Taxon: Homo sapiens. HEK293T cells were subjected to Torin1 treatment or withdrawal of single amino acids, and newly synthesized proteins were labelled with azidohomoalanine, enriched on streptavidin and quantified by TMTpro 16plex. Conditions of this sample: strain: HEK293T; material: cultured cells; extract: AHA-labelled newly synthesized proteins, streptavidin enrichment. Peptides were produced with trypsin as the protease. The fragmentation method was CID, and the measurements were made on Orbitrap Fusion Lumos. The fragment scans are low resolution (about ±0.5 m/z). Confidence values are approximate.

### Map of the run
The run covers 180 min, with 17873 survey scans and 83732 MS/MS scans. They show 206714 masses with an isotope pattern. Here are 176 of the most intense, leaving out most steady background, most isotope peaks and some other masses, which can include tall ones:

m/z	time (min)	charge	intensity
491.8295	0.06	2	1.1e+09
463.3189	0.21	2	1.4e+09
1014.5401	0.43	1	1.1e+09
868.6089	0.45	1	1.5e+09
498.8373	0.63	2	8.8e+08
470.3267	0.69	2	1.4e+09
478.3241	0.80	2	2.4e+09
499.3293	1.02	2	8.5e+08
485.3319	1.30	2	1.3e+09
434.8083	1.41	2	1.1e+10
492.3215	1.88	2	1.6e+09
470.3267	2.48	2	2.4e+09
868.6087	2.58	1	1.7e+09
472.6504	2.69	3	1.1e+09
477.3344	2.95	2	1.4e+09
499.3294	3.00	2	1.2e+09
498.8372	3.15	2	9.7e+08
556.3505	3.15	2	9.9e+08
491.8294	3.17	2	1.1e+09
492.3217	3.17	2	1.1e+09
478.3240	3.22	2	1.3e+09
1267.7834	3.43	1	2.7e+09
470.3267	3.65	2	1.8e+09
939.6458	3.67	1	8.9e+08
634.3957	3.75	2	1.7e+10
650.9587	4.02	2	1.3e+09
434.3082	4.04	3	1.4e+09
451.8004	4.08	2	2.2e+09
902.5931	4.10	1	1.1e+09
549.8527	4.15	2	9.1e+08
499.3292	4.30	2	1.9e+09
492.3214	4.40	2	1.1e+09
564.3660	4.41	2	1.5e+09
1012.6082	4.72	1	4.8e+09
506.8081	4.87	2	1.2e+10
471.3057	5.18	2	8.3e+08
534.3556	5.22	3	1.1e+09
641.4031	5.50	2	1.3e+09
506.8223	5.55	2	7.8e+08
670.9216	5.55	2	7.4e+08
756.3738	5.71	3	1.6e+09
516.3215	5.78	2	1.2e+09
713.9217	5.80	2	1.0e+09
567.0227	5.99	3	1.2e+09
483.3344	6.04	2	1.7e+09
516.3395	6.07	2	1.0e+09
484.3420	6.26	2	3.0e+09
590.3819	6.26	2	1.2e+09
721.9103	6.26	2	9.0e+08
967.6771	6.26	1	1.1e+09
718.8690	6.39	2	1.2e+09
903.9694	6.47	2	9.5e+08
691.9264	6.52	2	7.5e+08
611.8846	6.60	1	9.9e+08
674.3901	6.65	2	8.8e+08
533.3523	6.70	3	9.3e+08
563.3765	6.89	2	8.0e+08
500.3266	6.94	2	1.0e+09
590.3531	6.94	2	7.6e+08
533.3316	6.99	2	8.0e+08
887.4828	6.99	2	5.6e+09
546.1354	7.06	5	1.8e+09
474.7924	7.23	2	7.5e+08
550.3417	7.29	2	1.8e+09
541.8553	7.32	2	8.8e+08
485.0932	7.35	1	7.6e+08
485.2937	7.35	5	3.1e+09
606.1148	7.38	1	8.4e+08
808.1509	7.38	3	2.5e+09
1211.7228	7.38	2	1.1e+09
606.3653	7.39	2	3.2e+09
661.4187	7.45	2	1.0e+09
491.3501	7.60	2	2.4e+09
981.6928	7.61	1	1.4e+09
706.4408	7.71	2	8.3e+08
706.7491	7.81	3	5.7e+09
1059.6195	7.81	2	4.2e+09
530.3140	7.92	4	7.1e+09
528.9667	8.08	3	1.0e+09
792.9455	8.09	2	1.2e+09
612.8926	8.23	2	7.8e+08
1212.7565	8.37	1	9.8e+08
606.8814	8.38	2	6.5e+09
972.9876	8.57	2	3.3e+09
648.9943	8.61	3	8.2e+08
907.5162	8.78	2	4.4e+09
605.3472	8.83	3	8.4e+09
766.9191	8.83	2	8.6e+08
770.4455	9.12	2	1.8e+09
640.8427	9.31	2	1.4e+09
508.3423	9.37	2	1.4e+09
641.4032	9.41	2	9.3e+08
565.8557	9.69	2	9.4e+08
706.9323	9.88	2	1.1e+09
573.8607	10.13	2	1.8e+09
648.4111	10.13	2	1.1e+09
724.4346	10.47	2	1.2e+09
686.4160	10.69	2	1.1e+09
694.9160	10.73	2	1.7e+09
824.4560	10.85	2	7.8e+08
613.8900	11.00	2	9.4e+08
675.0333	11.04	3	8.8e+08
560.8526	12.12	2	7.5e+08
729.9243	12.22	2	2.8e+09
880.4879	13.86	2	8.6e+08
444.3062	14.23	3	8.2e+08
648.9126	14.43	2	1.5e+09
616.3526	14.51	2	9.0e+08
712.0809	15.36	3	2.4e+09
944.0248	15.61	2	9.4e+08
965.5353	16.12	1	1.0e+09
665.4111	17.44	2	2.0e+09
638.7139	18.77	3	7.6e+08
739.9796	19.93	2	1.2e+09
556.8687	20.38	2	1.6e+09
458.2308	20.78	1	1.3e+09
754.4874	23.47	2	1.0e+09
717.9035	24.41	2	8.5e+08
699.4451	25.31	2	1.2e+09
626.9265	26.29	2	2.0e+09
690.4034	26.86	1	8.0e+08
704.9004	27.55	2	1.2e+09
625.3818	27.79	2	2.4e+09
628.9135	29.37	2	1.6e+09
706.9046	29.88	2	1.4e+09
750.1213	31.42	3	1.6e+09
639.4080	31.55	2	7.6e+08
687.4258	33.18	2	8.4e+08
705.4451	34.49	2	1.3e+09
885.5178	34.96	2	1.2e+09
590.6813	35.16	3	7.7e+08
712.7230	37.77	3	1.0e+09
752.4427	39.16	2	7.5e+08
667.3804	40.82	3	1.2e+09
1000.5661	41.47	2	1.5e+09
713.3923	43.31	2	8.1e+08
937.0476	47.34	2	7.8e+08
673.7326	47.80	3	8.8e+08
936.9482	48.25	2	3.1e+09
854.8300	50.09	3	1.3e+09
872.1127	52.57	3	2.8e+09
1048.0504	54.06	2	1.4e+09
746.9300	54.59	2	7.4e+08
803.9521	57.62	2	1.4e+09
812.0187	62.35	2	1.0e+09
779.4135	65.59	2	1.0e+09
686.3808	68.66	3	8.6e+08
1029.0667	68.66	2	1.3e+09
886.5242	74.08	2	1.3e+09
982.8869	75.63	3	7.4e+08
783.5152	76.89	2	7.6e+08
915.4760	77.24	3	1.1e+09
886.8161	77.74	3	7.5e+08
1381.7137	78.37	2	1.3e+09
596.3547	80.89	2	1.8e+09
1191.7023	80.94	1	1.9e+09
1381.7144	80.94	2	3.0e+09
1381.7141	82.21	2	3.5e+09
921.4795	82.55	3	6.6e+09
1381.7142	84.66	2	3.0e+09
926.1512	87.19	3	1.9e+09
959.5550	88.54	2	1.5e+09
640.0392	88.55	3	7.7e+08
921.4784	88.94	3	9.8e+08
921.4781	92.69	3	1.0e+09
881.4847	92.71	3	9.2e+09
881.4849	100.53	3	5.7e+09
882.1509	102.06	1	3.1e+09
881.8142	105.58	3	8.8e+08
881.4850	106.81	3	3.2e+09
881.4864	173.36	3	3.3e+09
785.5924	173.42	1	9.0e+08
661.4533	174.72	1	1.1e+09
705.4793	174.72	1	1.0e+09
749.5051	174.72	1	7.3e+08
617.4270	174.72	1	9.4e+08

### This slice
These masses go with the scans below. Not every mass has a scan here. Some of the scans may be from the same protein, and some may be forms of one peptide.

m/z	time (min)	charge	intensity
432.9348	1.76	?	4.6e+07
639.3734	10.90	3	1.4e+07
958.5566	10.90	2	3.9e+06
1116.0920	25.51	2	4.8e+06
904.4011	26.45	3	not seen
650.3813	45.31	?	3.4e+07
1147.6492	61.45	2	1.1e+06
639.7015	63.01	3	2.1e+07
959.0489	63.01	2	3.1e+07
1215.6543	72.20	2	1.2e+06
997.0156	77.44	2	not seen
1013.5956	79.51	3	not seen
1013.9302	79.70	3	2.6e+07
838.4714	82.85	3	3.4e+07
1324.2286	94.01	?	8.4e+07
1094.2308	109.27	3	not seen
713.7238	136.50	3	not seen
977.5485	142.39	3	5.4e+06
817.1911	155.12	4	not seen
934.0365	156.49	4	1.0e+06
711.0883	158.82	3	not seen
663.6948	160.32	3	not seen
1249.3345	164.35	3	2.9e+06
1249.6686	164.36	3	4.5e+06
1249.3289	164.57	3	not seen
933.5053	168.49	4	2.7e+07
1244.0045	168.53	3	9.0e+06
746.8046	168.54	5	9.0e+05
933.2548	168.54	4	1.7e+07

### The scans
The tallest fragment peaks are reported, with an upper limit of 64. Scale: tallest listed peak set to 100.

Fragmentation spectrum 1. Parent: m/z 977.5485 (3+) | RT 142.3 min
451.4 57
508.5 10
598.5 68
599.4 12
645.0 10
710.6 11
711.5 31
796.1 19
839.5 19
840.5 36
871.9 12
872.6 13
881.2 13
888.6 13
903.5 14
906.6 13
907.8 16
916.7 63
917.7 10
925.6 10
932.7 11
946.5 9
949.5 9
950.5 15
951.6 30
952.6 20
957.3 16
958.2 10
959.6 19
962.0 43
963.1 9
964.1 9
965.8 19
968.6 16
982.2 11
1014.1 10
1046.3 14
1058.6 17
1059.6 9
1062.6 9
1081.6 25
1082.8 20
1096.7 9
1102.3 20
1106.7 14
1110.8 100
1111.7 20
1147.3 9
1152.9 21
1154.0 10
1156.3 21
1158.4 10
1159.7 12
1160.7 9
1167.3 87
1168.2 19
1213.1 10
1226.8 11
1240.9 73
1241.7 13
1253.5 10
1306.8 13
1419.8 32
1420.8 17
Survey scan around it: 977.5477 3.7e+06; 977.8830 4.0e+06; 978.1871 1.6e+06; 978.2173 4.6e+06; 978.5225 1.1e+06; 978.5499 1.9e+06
Ion assignments:
ion	m/z
y1 +K[+304.2071]	451.4
y2 +F	598.5
y3 +L	711.5
y4 +E	840.5
y5 +Q	968.6
y6 +I	1081.6
b4	1058.6
b5 +T	1159.7
b6 +F	1306.8
b7 +I	1419.8
b7++	710.6
b9++ +GN	796.1
b10++ +S	839.5
b12++ +TA	925.6
b13++ +I	982.2
b14++ +Q	1046.3
b15++ +E	1110.8
b16++ +L	1167.3
b17++ +F	1240.9
b12-H2O++	916.7
y2 iso1	599.4
b4 iso1	1059.6
y6 iso1	1082.8
b5 iso1	1160.7
b7 iso1	1420.8
Assignment: [+304.2071]-K[+304.2071]M[+15.9949]SSTFIGNSTAIQELFK[+304.2071]
Reliability: 99%
Runners-up: none
From: Tubulin beta-3 chain (TUBB3, Q13509)

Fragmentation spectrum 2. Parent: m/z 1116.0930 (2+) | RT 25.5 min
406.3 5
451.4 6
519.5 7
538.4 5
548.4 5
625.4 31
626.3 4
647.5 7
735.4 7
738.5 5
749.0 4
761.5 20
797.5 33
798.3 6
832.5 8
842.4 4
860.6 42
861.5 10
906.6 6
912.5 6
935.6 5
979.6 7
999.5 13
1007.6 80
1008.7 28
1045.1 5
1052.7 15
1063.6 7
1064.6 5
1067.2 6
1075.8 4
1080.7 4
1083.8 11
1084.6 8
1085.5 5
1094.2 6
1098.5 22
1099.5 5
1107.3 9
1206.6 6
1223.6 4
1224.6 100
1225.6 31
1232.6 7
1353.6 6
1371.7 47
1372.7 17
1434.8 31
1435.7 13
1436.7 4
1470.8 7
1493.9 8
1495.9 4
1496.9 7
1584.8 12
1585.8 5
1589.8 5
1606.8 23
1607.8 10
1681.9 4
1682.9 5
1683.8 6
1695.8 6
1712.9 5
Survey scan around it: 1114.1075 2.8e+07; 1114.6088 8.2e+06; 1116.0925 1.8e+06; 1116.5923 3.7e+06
Ion assignments:
ion	m/z
y1 +K[+304.2071]	451.4
y2 +S	538.4
y3 +S	625.4
y5 +GD	797.5
y6 +D	912.5
y7 +S	999.5
y9 +PQ	1224.6
y10 +F	1371.7
y11 +V	1470.8
y12 +N	1584.8
y13 +Q	1712.9
b1 +[+304.2071]-T	406.3
b2 +I	519.5
b3 +Q	647.5
b4 +N	761.5
b5 +V	860.6
b6 +F	1007.6
b8 +PQ	1232.6
b10 +SD	1434.8
b12 +GD	1606.8
y9-H2O	1206.6
y10-H2O	1353.6
y13-NH3	1695.8
b12-NH3	1589.8
a5	832.5
a6	979.6
prec-H2O++	1107.3
y3 iso1	626.3
y5 iso1	798.3
b5 iso1	861.5
b6 iso1	1008.7
y9 iso1	1225.6
y10 iso1	1372.7
b10 iso1	1435.7
y12 iso1	1585.8
b12 iso1	1607.8
Assignment: [+304.2071]-TIQNVFPQSDGDSSK[+304.2071]
Reliability: 99%
Runners-up: none
From: Heat shock 70 kDa protein 4L (HSPA4L, O95757)

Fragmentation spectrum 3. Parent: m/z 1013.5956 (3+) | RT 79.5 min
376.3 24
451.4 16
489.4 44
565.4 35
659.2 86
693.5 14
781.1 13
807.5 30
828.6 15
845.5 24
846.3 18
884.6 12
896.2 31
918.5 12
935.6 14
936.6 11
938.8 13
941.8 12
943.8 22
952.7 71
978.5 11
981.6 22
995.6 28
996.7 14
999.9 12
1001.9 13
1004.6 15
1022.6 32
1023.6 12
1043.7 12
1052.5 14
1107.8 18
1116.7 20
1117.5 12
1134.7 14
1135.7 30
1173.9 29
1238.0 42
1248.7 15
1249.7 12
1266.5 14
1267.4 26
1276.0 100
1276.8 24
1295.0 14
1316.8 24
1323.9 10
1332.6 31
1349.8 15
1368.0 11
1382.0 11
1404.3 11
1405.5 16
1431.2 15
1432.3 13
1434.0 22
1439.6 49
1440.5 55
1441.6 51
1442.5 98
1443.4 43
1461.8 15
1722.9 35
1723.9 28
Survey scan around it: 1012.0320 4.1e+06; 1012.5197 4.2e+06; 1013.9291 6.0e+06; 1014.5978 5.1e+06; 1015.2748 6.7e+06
Ion assignments:
ion	m/z
y1 +K[+304.2071]	451.4
y3 +GG	565.4
y4 +Q	693.5
y5 +N	807.5
y6 +Q	935.6
y7 +S	1022.6
y8 +L	1135.7
y9 +L	1248.7
y10 +T	1349.8
y13 +PFE	1722.9
y15++ +LK[+304.2071]	1134.7
y18++ +PGQ	1276.0
y19++ +L	1332.6
b1 +[+304.2071]-A	376.3
b2 +L	489.4
b6	884.6
b7 +K[+304.2071]	1316.8
b7++	659.2
b9++ +PF	781.1
b10++ +E	845.5
b11++ +T	896.2
b12++ +L	952.7
b14++ +LS	1052.5
b15++ +Q	1116.7
b16++ +N	1173.9
b17++ +Q	1238.0
b18++ +G	1266.5
b19++ +G	1295.0
y6-NH3	918.5
y7-H2O	1004.6
y11-NH3	1461.8
b12-H2O++	943.8
b14-H2O++	1043.7
b15-H2O++	1107.8
y7 iso1	1023.6
y9 iso1	1249.7
y13 iso1	1723.9
Assignment: [+304.2071]-ALPGQLK[+304.2071]PFETLLSQNQGGK[+304.2071]
Reliability: 99%
Runners-up: none
From: Glutathione S-transferase P (GSTP1, P09211)

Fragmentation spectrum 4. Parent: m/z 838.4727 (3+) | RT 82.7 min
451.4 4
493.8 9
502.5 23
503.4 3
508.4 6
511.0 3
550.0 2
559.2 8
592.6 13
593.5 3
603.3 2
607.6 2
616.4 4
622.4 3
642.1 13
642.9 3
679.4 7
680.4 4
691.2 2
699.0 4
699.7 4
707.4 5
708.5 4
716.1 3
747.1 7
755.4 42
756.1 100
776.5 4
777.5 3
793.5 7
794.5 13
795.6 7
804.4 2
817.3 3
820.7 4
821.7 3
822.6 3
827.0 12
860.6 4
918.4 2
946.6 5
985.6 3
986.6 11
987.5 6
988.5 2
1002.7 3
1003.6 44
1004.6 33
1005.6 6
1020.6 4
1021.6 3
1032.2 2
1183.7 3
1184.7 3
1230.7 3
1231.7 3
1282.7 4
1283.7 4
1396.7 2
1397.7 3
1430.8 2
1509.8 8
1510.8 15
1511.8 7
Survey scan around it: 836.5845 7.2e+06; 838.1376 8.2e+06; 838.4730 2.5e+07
Ion assignments:
ion	m/z
y1 +K[+304.2071]	451.4
y2 +G	508.4
y3 +N	622.4
y4 +G	679.4
y5 +N	793.5
y7 +PI	1003.6
y7++	502.5
y9++ +N[+0.9840]L	616.4
y13++	860.6
b4	707.4
b5 +S	794.5
b7 +PE	1020.6
b8 +Y	1183.7
b8++	592.6
b9 +V	1282.7
b9++	642.1
b10 +N[+0.9840]	1397.7
b11 +L	1510.8
b11++	756.1
b12++ +P	804.4
b15++ +ING	946.6
b17++ +NG	1032.2
y7-H2O	985.6
y7-NH3	986.6
b7-H2O	1002.7
y4 iso1	680.4
y7-NH3 iso1	987.5
y7 iso1	1004.6
b9 iso1	1283.7
b11 iso1	1511.8
Assignment: [+304.2071]-AFLASPEYVN[+0.9840]LPINGNGK[+304.2071]
Reliability: 30%
Runners-up: [+304.2071]-AFLASPEYVNLPIN[+0.9840]GNGK[+304.2071] [30%]; [+304.2071]-AFLASPEYVNLPINGNGK[+304.2071] picked at isotope +1 [10%]
From: Glutathione S-transferase P (GSTP1, P09211), if the peptide is right

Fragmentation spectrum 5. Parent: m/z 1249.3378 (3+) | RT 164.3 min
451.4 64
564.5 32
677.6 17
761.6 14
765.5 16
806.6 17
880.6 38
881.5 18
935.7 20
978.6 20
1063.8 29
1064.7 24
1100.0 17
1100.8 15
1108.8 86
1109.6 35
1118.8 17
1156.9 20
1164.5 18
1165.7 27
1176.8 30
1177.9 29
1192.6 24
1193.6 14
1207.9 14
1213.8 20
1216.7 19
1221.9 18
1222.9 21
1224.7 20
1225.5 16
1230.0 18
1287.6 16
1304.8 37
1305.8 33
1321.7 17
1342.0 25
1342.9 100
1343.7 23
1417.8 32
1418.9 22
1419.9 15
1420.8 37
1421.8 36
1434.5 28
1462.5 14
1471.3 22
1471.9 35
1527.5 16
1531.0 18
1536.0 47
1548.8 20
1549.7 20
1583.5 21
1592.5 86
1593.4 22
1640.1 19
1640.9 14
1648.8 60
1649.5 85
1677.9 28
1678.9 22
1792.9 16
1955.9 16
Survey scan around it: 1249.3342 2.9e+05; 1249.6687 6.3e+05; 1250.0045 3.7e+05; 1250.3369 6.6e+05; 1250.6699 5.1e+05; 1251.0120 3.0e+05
Ion assignments:
ion	m/z
y1 +K[+304.2071]	451.4
y2 +L	564.5
y3 +L	677.6
y4 +E	806.6
y5 +E	935.7
y6 +Q	1063.8
y7 +L	1176.8
y8 +Q	1304.8
y9 +L	1417.8
y10 +L	1531.0
y19++	1342.0
b4	765.5
b5 +D	880.6
b8 +PSQ	1192.6
b9 +E	1321.7
b10 +V	1420.8
b11 +Q	1548.8
b12 +E	1677.9
b16++	1108.8
b18++ +LL	1221.9
b25++	1648.8
b5 iso1	881.5
y6 iso1	1064.7
b8 iso1	1193.6
y8 iso1	1305.8
y9 iso1	1418.9
b10 iso1	1421.8
b11 iso1	1549.7
b12 iso1	1678.9
Assignment: [+304.2071]-TLM[+15.9949]VDPSQEVQENYNFLLQLQEELLK[+304.2071]
Reliability: 90%
Runners-up: none
From: FACT complex subunit SPT16 (SUPT16H, Q9Y5B9)

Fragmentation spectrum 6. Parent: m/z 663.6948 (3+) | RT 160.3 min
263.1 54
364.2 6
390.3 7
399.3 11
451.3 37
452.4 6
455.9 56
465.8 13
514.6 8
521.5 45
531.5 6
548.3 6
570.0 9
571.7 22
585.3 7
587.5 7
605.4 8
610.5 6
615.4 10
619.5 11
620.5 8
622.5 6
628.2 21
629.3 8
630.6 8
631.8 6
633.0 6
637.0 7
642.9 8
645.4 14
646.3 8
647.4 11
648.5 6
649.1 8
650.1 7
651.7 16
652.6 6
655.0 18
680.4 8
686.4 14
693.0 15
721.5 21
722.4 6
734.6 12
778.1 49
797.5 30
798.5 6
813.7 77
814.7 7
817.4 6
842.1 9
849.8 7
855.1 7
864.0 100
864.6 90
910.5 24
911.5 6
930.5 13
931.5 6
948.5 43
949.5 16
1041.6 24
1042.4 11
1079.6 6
Ion assignments:
ion	m/z
y2 +PF	263.1
y3 +T	364.2
y5 +IA	548.3
y6 +G	605.4
y9 +PVF	948.5
y10 +M	1079.6
b4	797.5
b4++	399.3
b5 +I	910.5
b5++	455.9
b6 +M	1041.6
b6++	521.5
b7++ +P	570.0
b8++ +V	619.5
b9++ +F	693.0
b10++ +G	721.5
b11++ +I	778.1
b12++ +A	813.7
b13++ +T	864.0
y9-H2O	930.5
b3-H2O	680.4
b8-H2O++	610.5
b13-H2O++	855.1
b4 iso1	798.5
b5 iso1	911.5
y9-H2O iso1	931.5
y9 iso1	949.5
b6 iso1	1042.4
Assignment: [+304.2071]-YETVIMPVFGIATPF
Reliability: 99%
Runners-up: none
From: FACT complex subunit SPT16 (SUPT16H, Q9Y5B9)

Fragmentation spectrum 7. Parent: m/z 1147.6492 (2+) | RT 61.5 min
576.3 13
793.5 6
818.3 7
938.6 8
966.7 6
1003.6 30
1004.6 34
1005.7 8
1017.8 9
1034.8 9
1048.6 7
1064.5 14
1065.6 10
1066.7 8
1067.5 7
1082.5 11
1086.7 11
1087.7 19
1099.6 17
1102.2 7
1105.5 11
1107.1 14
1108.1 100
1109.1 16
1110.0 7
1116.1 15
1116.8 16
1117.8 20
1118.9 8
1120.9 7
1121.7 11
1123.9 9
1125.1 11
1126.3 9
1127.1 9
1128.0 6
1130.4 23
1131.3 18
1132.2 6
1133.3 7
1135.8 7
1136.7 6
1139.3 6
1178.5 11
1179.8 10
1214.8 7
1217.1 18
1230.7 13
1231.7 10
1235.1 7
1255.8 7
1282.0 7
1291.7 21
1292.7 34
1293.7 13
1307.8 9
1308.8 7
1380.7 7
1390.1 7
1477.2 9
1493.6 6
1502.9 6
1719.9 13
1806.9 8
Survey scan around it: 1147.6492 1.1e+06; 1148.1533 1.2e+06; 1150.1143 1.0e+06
Ion assignments:
ion	m/z
y5	793.5
y7 +PI	1003.6
y8 +L	1116.8
y9 +N	1230.7
b3 +[+304.2071]-LAS	576.3
b7	1064.5
b8 +N	1178.5
b9 +L	1291.7
y8-NH3	1099.6
b7 iso1	1065.6
y9 iso1	1231.7
Assignment: [+304.2071]-LASPEYVNLPINGNGK[+304.2071]
Reliability: 80%
Runners-up: none
From: Glutathione S-transferase P (GSTP1, P09211), if the peptide is right

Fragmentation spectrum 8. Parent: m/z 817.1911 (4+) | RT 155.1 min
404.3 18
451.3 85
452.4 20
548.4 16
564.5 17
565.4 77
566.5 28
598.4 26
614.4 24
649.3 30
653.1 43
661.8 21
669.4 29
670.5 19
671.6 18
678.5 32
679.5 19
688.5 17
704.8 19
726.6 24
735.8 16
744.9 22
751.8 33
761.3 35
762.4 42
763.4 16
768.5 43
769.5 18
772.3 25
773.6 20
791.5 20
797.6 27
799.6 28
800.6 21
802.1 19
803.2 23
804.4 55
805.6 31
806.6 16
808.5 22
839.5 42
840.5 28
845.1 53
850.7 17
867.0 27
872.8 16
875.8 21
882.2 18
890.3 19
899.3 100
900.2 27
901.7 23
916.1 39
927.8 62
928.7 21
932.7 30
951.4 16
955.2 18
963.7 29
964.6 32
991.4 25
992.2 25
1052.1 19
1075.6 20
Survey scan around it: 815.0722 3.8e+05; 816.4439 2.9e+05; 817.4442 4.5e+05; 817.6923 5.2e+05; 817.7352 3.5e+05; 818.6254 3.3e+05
Ion assignments:
ion	m/z
y1 +K[+304.2071]	451.3
y2 +N	565.4
y3 +L	678.5
y11++	773.6
y12++ +G	802.1
y13++ +P	850.7
y15++ +GP	927.8
b7	598.4
b8 +A	669.4
b9 +V	768.5
b10 +A	839.5
y2-NH3	548.4
b17-H2O++	726.6
y1 iso1	452.4
y2 iso1	566.5
y3 iso1	679.5
b9 iso1	769.5
b10 iso1	840.5
Assignment: [+42.0106]-AATAVAAAVAGTESAQGPPGPAASLELWLNK[+304.2071]
Reliability: 90%
Runners-up: none
From: ADP-ribosylation factor-binding protein GGA2 (GGA2, Q9UJY4)

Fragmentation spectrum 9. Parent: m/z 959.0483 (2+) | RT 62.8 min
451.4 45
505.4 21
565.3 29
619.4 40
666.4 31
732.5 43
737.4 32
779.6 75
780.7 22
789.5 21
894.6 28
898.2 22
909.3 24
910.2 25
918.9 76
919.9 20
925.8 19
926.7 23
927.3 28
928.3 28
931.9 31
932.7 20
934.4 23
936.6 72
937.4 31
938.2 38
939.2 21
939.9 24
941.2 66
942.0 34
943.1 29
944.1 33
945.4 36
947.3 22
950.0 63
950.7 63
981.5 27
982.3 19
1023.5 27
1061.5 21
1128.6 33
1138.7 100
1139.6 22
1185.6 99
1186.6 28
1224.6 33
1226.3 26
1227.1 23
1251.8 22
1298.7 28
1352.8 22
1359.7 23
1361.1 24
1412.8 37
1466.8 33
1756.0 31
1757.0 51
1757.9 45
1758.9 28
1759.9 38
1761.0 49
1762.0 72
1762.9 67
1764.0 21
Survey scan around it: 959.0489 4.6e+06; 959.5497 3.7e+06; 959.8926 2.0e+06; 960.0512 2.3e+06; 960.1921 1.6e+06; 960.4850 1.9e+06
Ion assignments:
ion	m/z
y1 +K[+304.2071]	451.4
y2 +N	565.3
y3 +T	666.4
y4 +L	779.6
y5 +D	894.6
y6 +S	981.5
y7 +F	1128.6
y8 +G	1185.6
y9 +L	1298.7
y10 +N	1412.8
b2 +[+304.2071]-SI	505.4
b3 +N	619.4
b4 +L	732.5
b5 +G	789.5
b6 +F	936.6
b7 +S	1023.5
b8 +D	1138.7
b9 +L	1251.8
b10 +T	1352.8
b11 +N	1466.8
prec-H2O++	950.0
y4 iso1	780.7
b8 iso1	1139.6
y8 iso1	1186.6
Assignment: [+304.2071]-SINLGFSDLTNK[+304.2071]
Reliability: 99%
Runners-up: none
From: FACT complex subunit SPT16 (SUPT16H, Q9Y5B9)

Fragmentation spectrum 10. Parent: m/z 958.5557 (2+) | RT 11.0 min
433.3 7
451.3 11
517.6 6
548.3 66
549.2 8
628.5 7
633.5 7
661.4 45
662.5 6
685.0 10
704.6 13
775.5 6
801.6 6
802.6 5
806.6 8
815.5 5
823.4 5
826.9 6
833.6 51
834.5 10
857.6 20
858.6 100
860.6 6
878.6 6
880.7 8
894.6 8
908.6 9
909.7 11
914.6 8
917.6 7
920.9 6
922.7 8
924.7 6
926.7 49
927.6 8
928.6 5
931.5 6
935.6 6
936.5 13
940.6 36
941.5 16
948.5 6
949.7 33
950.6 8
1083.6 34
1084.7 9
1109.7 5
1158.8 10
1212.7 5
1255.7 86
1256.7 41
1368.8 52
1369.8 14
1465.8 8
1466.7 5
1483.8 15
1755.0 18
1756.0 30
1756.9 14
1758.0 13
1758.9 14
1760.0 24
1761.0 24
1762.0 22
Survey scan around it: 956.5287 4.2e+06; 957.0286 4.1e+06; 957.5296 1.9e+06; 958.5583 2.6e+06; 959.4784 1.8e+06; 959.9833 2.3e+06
Ion assignments:
ion	m/z
y3 +K[+304.2071]PR	704.6
y4 +E	833.6
y5 +D	948.5
y7 +PL	1158.8
y8 +P	1255.7
y8++	628.5
y9 +L	1368.8
y9++	685.0
y10 +D	1483.8
b1 +[+304.2071]-Q	433.3
b2 +D	548.3
b3 +L	661.4
b7	1083.6
b8 +E	1212.7
y4-H2O	815.5
y5-NH3	931.5
y10-H2O	1465.8
a3	633.5
a6	940.6
prec-H2O++	949.7
b2 iso1	549.2
b3 iso1	662.5
y4 iso1	834.5
b7 iso1	1084.7
y8 iso1	1256.7
y9 iso1	1369.8
y10-H2O iso1	1466.7
Assignment: [+304.2071]-QDLPPLDEK[+304.2071]PR
Reliability: 99%
Runners-up: none
From: Heat shock 70 kDa protein 4L (HSPA4L, O95757)

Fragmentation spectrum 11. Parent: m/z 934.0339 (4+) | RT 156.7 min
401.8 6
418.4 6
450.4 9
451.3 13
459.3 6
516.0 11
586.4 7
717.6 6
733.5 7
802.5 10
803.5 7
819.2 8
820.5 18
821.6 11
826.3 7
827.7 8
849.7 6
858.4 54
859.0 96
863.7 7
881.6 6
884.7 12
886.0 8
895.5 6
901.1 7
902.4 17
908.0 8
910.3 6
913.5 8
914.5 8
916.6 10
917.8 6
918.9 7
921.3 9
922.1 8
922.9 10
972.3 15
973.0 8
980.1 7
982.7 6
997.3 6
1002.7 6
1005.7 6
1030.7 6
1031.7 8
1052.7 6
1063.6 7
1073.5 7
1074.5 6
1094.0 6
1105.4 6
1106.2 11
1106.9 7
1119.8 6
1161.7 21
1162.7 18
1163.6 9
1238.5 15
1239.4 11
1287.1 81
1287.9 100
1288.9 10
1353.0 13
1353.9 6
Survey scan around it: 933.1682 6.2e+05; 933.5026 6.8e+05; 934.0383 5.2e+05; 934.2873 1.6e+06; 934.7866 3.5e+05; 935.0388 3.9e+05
Ion assignments:
ion	m/z
y19++	1238.5
y20++ +P	1287.1
y20+++	858.4
y23+++ +PLM	972.3
b1 +[+304.2071]-L	418.4
b3 +PA	586.4
b4 +F	733.5
b5 +S	820.5
b7 +PL	1030.7
b7++	516.0
b8 +M	1161.7
b14++	863.7
b5-H2O	802.5
b18++ or y27+++	1106.2
b5 iso1	821.6
Assignment: [+304.2071]-LPAFSPLMPPAVISQMLLLDNPHK[+304.2071]EPIR
Reliability: 90%
Runners-up: none
From: ADP-ribosylation factor-binding protein GGA2 (GGA2, Q9UJY4)

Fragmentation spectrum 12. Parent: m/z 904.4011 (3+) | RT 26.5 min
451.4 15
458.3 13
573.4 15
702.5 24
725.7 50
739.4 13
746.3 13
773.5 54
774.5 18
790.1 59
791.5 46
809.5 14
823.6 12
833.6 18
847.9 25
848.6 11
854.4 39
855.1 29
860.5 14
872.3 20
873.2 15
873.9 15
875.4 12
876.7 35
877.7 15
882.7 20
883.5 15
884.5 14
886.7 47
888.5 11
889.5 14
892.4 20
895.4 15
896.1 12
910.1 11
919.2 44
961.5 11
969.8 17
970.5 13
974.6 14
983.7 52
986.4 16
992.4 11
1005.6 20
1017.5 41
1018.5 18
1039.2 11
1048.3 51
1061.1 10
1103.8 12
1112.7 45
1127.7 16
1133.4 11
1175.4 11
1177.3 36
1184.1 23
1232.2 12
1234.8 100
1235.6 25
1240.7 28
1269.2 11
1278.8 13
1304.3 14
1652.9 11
Ion assignments:
ion	m/z
y4	458.3
y5 +D	573.4
y6 +E	702.5
y7 +A	773.5
y9 +DE	1017.5
y10++ +K[+304.2071]	725.7
y11++ +E	790.1
y12++ +E	854.4
y13++ +E	919.2
y14++ +E	983.7
y15++ +E	1048.3
y16++ +E	1112.7
y17++ +E	1177.3
y18++ +D	1234.8
y18+++	823.6
b6	746.3
b7 +E	875.4
b9 +EE	1133.4
b11++ +EK[+304.2071]	847.9
b14++ +DEA	1005.6
b16++ +ED	1127.7
b17++ +L	1184.1
b18++ +L	1240.7
b19++ +G	1269.2
y13-H2O++	910.1
y14-H2O++	974.6
b8-H2O	986.4
b15-H2O++	1061.1
y7 iso1	774.5
y9 iso1	1018.5
Assignment: NEDEEEEEEEK[+304.2071]DEAEDLLGR
Reliability: 99%
Runners-up: none
From: FACT complex subunit SPT16 (SUPT16H, Q9Y5B9)

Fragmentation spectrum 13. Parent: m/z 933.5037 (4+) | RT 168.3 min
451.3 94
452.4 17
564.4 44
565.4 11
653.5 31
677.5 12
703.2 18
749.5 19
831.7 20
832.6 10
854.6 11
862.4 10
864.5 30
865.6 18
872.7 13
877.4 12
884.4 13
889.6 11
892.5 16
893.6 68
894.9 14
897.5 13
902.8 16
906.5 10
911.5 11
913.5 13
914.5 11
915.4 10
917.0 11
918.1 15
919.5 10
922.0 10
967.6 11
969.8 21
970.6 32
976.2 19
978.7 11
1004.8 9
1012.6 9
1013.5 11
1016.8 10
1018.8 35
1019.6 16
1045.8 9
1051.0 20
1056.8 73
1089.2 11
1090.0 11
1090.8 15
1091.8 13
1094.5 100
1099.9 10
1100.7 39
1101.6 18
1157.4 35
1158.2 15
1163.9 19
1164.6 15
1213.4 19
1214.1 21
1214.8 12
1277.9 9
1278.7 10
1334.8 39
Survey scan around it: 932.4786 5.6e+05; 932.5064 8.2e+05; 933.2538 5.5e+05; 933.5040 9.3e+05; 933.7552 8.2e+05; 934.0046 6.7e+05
Ion assignments:
ion	m/z
y1 +K[+304.2071]	451.3
y2 +L	564.4
y3 +L	677.5
y15++	1099.9
y16++ +Q	1163.9
b4	749.5
b5 +D	864.5
b16++	1100.7
b17++ +L	1157.4
y18++ or b19++	1277.9
y1 iso1	452.4
y2 iso1	565.4
b5 iso1	865.6
Assignment: [+304.2071]-TLMVDPSQEVQENYNFLLQLQEELLK[+304.2071] picked at isotope +1
Reliability: 25%
Runners-up: [+304.2071]-TLMVDPSQEVQENYN[+0.9840]FLLQLQEELLK[+304.2071] [20%]; [+304.2071]-TLMVDPSQEVQEN[+0.9840]YNFLLQLQEELLK[+304.2071] [15%]; [+304.2071]-TLMVDPSQEVQ[+0.9840]ENYNFLLQLQEELLK[+304.2071] [10%]
From: FACT complex subunit SPT16 (SUPT16H, Q9Y5B9), if the peptide is right

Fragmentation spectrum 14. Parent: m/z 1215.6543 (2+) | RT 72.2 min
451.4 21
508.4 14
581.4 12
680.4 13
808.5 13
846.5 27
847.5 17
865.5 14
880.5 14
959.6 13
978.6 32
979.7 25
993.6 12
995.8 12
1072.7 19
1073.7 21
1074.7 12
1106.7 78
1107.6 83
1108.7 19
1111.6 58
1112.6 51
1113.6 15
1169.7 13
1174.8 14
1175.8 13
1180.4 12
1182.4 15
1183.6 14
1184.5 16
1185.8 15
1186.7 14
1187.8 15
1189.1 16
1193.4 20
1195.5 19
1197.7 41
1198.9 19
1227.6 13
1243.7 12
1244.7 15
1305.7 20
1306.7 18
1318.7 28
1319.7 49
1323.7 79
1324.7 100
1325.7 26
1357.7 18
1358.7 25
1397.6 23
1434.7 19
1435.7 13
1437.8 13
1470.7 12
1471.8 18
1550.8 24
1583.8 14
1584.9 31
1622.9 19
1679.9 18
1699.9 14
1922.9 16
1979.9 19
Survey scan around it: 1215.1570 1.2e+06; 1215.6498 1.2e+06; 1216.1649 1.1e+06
Ion assignments:
ion	m/z
y1 +K[+304.2071]	451.4
y2 +G	508.4
y5 +ENE	880.5
y6 +I	993.6
y8 +SY	1243.7
y9 +N[+0.9840]	1358.7
y10 +L	1471.8
y11 +L	1584.9
y12 +D	1699.9
b5	846.5
b6 +L	959.6
b7 +L	1072.7
b8 +N[+0.9840]	1187.8
b10 +SY	1437.8
b11 +I	1550.8
b12 +E	1679.9
b14 +NE	1922.9
b15 +G	1979.9
b8-H2O	1169.7
b5 iso1	847.5
Assignment: [+304.2071]-QLGQDLLN[+0.9840]SYIENEGK[+304.2071]
Reliability: 85%
Runners-up: none
From: Heat shock 70 kDa protein 4L (HSPA4L, O95757)

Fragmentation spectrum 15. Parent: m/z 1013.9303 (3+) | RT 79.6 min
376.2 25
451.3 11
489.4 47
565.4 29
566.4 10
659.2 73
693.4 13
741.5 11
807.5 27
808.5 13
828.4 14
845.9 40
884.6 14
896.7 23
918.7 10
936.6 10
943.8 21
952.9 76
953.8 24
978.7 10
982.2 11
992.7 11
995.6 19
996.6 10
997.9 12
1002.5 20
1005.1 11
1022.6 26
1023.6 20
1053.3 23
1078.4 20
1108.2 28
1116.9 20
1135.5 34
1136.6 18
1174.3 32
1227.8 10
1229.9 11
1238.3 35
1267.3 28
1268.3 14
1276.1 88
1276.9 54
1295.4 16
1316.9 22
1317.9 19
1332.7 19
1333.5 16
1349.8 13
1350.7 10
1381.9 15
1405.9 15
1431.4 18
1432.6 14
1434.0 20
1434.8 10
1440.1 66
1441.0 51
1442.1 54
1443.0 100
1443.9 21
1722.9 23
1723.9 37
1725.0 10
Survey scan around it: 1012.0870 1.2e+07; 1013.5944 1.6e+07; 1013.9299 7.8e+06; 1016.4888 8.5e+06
Ion assignments:
ion	m/z
y1 +K[+304.2071]	451.3
y3 +GG	565.4
y4 +Q	693.4
y5 +N[+0.9840]	808.5
y6 +Q	936.6
y8 +LS	1136.6
y13	1723.9
y15++ +LK[+304.2071]	1135.5
y17++ +GQ	1227.8
y18++ +P	1276.1
b1 +[+304.2071]-A	376.2
b2 +L	489.4
b6	884.6
b7 +K[+304.2071]	1316.9
b7++	659.2
b10++ +PFE	845.9
b12++ +TL	952.9
b15++ +LSQ	1116.9
b16++ +N[+0.9840]	1174.3
b17++ +Q	1238.3
b19++ +GG	1295.4
b12-H2O++	943.8
y19++ or y10-H2O	1332.7
y3 iso1	566.4
b7 iso1	1317.9
y13 iso1	1725.0
Assignment: [+304.2071]-ALPGQLK[+304.2071]PFETLLSQN[+0.9840]QGGK[+304.2071]
Reliability: 45%
Runners-up: [+304.2071]-ALPGQLK[+304.2071]PFETLLSQ[+0.9840]NQGGK[+304.2071] [40%]
From: Glutathione S-transferase P (GSTP1, P09211)

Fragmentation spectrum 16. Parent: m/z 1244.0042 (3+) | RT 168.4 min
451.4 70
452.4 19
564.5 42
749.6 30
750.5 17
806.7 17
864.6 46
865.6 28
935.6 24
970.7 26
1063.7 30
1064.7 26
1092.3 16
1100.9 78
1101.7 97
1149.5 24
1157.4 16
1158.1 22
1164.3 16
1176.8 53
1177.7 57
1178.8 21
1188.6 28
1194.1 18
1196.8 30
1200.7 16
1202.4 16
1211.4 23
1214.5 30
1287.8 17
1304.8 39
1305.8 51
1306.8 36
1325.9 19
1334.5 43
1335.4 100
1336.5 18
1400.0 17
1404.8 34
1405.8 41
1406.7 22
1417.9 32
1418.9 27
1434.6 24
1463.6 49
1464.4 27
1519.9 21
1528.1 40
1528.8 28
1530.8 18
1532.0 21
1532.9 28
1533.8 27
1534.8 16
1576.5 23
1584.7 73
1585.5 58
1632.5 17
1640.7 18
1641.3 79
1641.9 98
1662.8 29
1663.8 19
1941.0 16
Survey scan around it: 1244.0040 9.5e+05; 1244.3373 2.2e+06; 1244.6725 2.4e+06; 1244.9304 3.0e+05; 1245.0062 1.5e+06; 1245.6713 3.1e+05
Compared with scan 5, this peptide measures about 16.00 Da lighter. The peaks in common include scan 5's y1, y2, y4, y5, y6, y7, y8 and y9. Moved by the same mass: that scan's b4 to 749.6, b5 to 864.6, b9 to 1305.8, b10 to 1404.8, b11 to 1532.9.
Ion assignments:
ion	m/z
y1 +K[+304.2071]	451.4
y2 +L	564.5
y4 +EL	806.7
y5 +E	935.6
y6 +Q	1063.7
y7 +L	1176.8
y8 +Q	1304.8
y9 +L	1417.9
y25++	1662.8
b4	749.6
b5 +D	864.6
b9	1305.8
b10 +V	1404.8
b11 +Q	1532.9
b16++	1100.9
b17++ +L	1157.4
b20++ +LQL	1334.5
b25++	1640.7
y9-H2O	1400.0
y23-H2O++	1532.0
y8-NH3 or b9-H2O	1287.8
y1 iso1	452.4
b4 iso1	750.5
b5 iso1	865.6
b9 iso1	1306.8
y9 iso1	1418.9
b11 iso1	1533.8
Assignment: [+304.2071]-TLMVDPSQEVQENYNFLLQLQEELLK[+304.2071]
Reliability: 99%
Runners-up: none
From: FACT complex subunit SPT16 (SUPT16H, Q9Y5B9)

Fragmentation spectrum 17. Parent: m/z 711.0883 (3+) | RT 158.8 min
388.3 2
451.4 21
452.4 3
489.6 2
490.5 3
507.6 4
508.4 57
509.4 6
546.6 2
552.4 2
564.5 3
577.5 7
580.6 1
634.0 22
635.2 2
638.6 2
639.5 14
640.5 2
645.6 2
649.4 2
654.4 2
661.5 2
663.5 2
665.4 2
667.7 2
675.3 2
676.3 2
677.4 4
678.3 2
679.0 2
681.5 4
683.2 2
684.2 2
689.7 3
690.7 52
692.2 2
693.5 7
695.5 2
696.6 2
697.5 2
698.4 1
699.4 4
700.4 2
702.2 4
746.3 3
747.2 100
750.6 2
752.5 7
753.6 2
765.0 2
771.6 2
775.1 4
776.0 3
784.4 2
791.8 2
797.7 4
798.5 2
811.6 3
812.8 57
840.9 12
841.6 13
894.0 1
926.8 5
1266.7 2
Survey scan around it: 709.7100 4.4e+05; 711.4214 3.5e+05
Ion assignments:
ion	m/z
y1 +K[+304.2071]	451.4
y2 +G	508.4
y3 +M	639.5
y4 +I	752.5
b3 +[+304.2071]-TDQ	649.4
b7++	577.5
b8++ +L	634.0
b9++ +I	690.7
b10++ +I	747.2
b11++ +M	812.8
b12++ +G	840.9
b9-H2O++	681.5
y1 iso1	452.4
y2 iso1	509.4
y3 iso1	640.5
y4 iso1	753.6
Assignment: [+304.2071]-TDQFPLFLIIMGK[+304.2071]
Reliability: 99%
Runners-up: none
From: FAS-associated factor 1 (FAF1, Q9UNN5)

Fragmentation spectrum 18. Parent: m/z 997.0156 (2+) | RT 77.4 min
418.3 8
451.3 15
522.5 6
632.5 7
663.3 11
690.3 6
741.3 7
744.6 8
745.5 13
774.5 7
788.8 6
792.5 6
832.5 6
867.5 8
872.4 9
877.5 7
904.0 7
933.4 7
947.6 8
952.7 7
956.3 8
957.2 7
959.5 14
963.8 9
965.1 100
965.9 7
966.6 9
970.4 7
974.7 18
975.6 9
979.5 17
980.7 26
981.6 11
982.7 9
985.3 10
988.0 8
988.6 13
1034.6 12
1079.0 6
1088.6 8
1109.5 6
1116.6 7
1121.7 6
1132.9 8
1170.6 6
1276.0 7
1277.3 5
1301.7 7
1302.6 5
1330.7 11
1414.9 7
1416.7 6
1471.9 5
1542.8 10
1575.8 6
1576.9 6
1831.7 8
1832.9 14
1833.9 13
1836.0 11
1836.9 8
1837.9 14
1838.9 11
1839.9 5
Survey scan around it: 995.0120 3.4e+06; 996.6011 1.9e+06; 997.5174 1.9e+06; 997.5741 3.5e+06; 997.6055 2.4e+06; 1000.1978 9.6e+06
Ion assignments:
ion	m/z
y9	741.3
y11 +AF	959.5
y12 +E	1088.6
y14 +EL	1330.7
b4	663.3
b5 +E	792.5
b7 +LE	1034.6
b5-H2O	774.5
a6	877.5
prec-H2O++	988.0
Assignment: [+304.2071]-TAADELEAFLGGGAPGGR
Reliability: 90%
Runners-up: none
From: Rab-like protein 6 (RABL6, Q3YEC7)

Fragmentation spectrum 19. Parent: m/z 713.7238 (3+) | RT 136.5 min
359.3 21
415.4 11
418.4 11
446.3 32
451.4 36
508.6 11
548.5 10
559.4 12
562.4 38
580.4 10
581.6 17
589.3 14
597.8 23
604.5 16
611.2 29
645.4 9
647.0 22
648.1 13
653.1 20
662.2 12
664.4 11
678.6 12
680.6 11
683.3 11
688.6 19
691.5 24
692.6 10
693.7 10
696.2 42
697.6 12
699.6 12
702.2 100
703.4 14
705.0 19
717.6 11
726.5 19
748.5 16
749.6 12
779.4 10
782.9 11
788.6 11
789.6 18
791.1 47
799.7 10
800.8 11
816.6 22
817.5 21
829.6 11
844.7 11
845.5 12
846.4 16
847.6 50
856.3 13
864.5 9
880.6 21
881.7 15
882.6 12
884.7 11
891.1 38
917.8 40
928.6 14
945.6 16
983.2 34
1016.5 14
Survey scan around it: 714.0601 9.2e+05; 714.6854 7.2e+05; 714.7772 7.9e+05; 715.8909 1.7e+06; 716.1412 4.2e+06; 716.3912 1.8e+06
Ion assignments:
ion	m/z
y3 +ALR	359.3
y4 +S	446.3
y5 +L	559.4
y6 +E	688.6
y7 +E	817.5
y8 +Q	945.6
y9 +A	1016.5
b1 +[+304.2071]-L	418.4
b3 +SV	604.5
b5 +LY	880.6
b7++ +NE	562.4
b9++ +AQ	662.2
b10++ +E	726.5
b11++ +E	791.1
b12++ +L	847.6
b13++ +S	891.1
b15++ +AL	983.2
b14-H2O++	917.8
b4 or b10-H2O++	717.6
b5 iso1	881.7
Assignment: [+304.2071]-LSVLYNEAQEELSALR
Reliability: 99%
Runners-up: none
From: Centrosomal protein of 135 kDa (CEP135, Q66GS9)

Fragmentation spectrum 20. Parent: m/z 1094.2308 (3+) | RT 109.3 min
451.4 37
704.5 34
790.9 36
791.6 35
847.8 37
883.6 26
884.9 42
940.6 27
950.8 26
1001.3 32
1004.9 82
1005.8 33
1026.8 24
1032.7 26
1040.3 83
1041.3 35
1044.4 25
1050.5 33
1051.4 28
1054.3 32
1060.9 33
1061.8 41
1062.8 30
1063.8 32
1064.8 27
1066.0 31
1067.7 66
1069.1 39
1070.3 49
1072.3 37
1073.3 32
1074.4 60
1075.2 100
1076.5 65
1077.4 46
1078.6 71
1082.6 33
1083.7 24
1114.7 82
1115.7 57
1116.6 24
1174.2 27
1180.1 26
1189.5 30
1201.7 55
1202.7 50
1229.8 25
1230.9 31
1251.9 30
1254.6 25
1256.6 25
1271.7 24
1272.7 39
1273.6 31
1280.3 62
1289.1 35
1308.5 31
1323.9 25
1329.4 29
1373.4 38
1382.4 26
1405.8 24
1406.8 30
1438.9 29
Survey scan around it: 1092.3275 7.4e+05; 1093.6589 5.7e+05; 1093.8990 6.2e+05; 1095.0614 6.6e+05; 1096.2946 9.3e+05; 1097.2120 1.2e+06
Ion assignments:
ion	m/z
y6	704.5
y10	1114.7
y11 +S	1201.7
y12 +A	1272.7
b11++	791.6
b13++ +LA	883.6
b14++ +N	940.6
b15++ +E	1004.9
b19++	1189.5
b21++ +TV	1289.1
b23++ +SV	1382.4
b24++ +I	1438.9
y12-H2O	1254.6
b19-H2O++	1180.1
b22-H2O++	1323.9
y10 iso1	1115.7
y11 iso1	1202.7
y12 iso1	1273.6
Assignment: [+304.2071]-LHLQ[+0.9840]STDYGNFLANEASPLTVSVIDDR
Reliability: 40%
Runners-up: [+304.2071]-LHLQSTDYGNFLAN[+0.9840]EASPLTVSVIDDR [20%]; [+304.2071]-LHLQSTDYGN[+0.9840]FLANEASPLTVSVIDDR [20%]
From: V-type proton ATPase subunit d 1 (ATP6V0D1, P61421), if the peptide is right

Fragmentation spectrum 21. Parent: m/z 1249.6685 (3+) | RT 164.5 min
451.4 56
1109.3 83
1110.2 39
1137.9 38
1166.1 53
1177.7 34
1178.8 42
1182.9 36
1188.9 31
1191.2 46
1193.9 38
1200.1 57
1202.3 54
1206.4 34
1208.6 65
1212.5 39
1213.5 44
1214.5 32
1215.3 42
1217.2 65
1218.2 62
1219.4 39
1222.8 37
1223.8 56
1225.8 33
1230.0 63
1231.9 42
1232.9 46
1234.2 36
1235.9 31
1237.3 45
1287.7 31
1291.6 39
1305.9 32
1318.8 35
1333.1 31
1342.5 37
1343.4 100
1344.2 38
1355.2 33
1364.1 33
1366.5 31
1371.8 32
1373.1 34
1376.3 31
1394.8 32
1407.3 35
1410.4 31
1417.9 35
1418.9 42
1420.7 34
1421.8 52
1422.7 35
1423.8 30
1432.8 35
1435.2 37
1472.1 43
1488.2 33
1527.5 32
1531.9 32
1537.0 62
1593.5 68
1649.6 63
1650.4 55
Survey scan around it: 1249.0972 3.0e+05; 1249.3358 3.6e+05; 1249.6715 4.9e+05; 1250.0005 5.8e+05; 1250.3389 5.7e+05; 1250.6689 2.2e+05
Ion assignments:
ion	m/z
y1 +K[+304.2071]	451.4
y7	1177.7
y8 +Q	1305.9
y9 +L	1418.9
y10 +L	1531.9
y17++	1213.5
b10	1420.7
y19++ or b20++	1342.5
Assignment: [+304.2071]-TLM[+15.9949]VDPSQEVQENYNFLLQLQ[+0.9840]EELLK[+304.2071]
Reliability: 45%
Runners-up: [+304.2071]-TLM[+15.9949]VDPSQEVQENYNFLLQLQEELLK[+304.2071] picked at isotope +1 [20%]
From: FACT complex subunit SPT16 (SUPT16H, Q9Y5B9), if the peptide is right

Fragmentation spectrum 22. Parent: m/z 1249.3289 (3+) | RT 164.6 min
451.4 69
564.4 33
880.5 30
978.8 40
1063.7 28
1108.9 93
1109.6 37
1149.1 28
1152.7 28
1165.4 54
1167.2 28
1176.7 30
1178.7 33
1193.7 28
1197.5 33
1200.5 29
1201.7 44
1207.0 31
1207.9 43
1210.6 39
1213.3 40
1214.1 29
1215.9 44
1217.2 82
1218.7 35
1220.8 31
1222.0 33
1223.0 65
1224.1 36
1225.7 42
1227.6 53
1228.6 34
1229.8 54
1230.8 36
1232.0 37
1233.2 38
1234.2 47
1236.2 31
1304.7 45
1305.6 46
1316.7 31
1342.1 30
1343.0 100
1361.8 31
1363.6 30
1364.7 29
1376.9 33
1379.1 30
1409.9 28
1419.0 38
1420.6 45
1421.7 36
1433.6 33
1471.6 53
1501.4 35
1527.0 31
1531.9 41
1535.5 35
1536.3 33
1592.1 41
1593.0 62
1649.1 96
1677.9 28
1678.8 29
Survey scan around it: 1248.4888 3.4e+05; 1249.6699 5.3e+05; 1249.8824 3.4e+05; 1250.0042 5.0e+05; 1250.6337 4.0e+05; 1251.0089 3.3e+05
Same precursor as scan 5 and at about the same time. Shared peaks include that scan's b10, b16++, b18++, y1, y2, y6, y7 and y8.
Ion assignments:
ion	m/z
y1 +K[+304.2071]	451.4
y2 +L	564.4
y6	1063.7
y7 +L	1176.7
y8 +Q	1304.7
y17++	1213.3
y21++	1433.6
b5	880.5
b10	1420.6
b16++	1108.9
b17++ +L	1165.4
b18++ +L	1222.0
b23++	1535.5
b24++ +L	1592.1
b20++ or y19++	1342.1
y11 or b12	1677.9
y8 iso1	1305.6
b10 iso1	1421.7
Assignment: [+304.2071]-TLM[+15.9949]VDPSQEVQENYNFLLQLQEELLK[+304.2071]
Reliability: 90%
Runners-up: none
From: FACT complex subunit SPT16 (SUPT16H, Q9Y5B9)

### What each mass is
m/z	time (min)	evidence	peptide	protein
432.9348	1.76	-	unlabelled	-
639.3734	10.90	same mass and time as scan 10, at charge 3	[+304.2071]-QDLPPLDEK[+304.2071]PR	HSPA4L
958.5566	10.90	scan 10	[+304.2071]-QDLPPLDEK[+304.2071]PR	HSPA4L
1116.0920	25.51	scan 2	[+304.2071]-TIQNVFPQSDGDSSK[+304.2071]	HSPA4L
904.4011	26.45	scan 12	NEDEEEEEEEK[+304.2071]DEAEDLLGR	SUPT16H
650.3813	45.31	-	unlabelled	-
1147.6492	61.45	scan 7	[+304.2071]-LASPEYVNLPINGNGK[+304.2071] (uncertain)	GSTP1, if the peptide is right
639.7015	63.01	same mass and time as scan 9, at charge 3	[+304.2071]-SINLGFSDLTNK[+304.2071]	SUPT16H
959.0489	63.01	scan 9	[+304.2071]-SINLGFSDLTNK[+304.2071]	SUPT16H
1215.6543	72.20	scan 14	[+304.2071]-QLGQDLLN[+0.9840]SYIENEGK[+304.2071]	HSPA4L
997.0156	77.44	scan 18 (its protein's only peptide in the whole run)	[+304.2071]-TAADELEAFLGGGAPGGR	RABL6 (rests on one peptide)
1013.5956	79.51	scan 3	[+304.2071]-ALPGQLK[+304.2071]PFETLLSQNQGGK[+304.2071]	GSTP1
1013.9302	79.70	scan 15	[+304.2071]-ALPGQLK[+304.2071]PFETLLSQN[+0.9840]QGGK[+304.2071] (site uncertain)	GSTP1
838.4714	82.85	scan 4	[+304.2071]-AFLASPEYVN[+0.9840]LPINGNGK[+304.2071] (only a guess)	GSTP1, if the peptide is right
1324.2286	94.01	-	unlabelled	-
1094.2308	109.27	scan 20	[+304.2071]-LHLQ[+0.9840]STDYGNFLANEASPLTVSVIDDR (only a guess)	ATP6V0D1, if the peptide is right
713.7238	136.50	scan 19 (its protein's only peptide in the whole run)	[+304.2071]-LSVLYNEAQEELSALR	CEP135 (rests on one peptide)
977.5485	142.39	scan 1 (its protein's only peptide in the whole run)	[+304.2071]-K[+304.2071]M[+15.9949]SSTFIGNSTAIQELFK[+304.2071]	TUBB3 (rests on one peptide)
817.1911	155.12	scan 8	[+42.0106]-AATAVAAAVAGTESAQGPPGPAASLELWLNK[+304.2071]	GGA2
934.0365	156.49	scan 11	[+304.2071]-LPAFSPLMPPAVISQMLLLDNPHK[+304.2071]EPIR	GGA2
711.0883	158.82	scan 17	[+304.2071]-TDQFPLFLIIMGK[+304.2071]	FAF1
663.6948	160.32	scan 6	[+304.2071]-YETVIMPVFGIATPF	SUPT16H
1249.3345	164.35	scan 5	[+304.2071]-TLM[+15.9949]VDPSQEVQENYNFLLQLQEELLK[+304.2071]	SUPT16H
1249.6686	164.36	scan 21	[+304.2071]-TLM[+15.9949]VDPSQEVQENYNFLLQLQ[+0.9840]EELLK[+304.2071] (only a guess)	SUPT16H, if the peptide is right
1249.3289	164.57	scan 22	[+304.2071]-TLM[+15.9949]VDPSQEVQENYNFLLQLQEELLK[+304.2071]	SUPT16H
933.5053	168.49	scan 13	[+304.2071]-TLMVDPSQEVQENYNFLLQLQEELLK[+304.2071] picked at isotope +1 (only a guess)	SUPT16H, if the peptide is right
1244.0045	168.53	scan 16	[+304.2071]-TLMVDPSQEVQENYNFLLQLQEELLK[+304.2071]	SUPT16H
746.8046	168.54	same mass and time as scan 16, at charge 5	[+304.2071]-TLMVDPSQEVQENYNFLLQLQEELLK[+304.2071]	SUPT16H
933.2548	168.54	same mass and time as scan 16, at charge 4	[+304.2071]-TLMVDPSQEVQENYNFLLQLQEELLK[+304.2071]	SUPT16H

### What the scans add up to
- Scans 2, 10 and 14: 3 peptides of Heat shock 70 kDa protein 4L (HSPA4L, O95757). These scans cover residues 186-196, 463-477 and 591-606 of its 839 residues.
- Scans 5, 6, 9, 12, 16 and 22: 4 peptides of FACT complex subunit SPT16 (SUPT16H, Q9Y5B9). These scans cover residues 289-314, 378-389, 434-453 and 535-549 of its 1047 residues. Scans 13 and 21 may belong here too.
- Scans 8 and 11: 2 peptides of ADP-ribosylation factor-binding protein GGA2 (GGA2, Q9UJY4). These scans cover residues 2-32 and 554-581 of its 613 residues.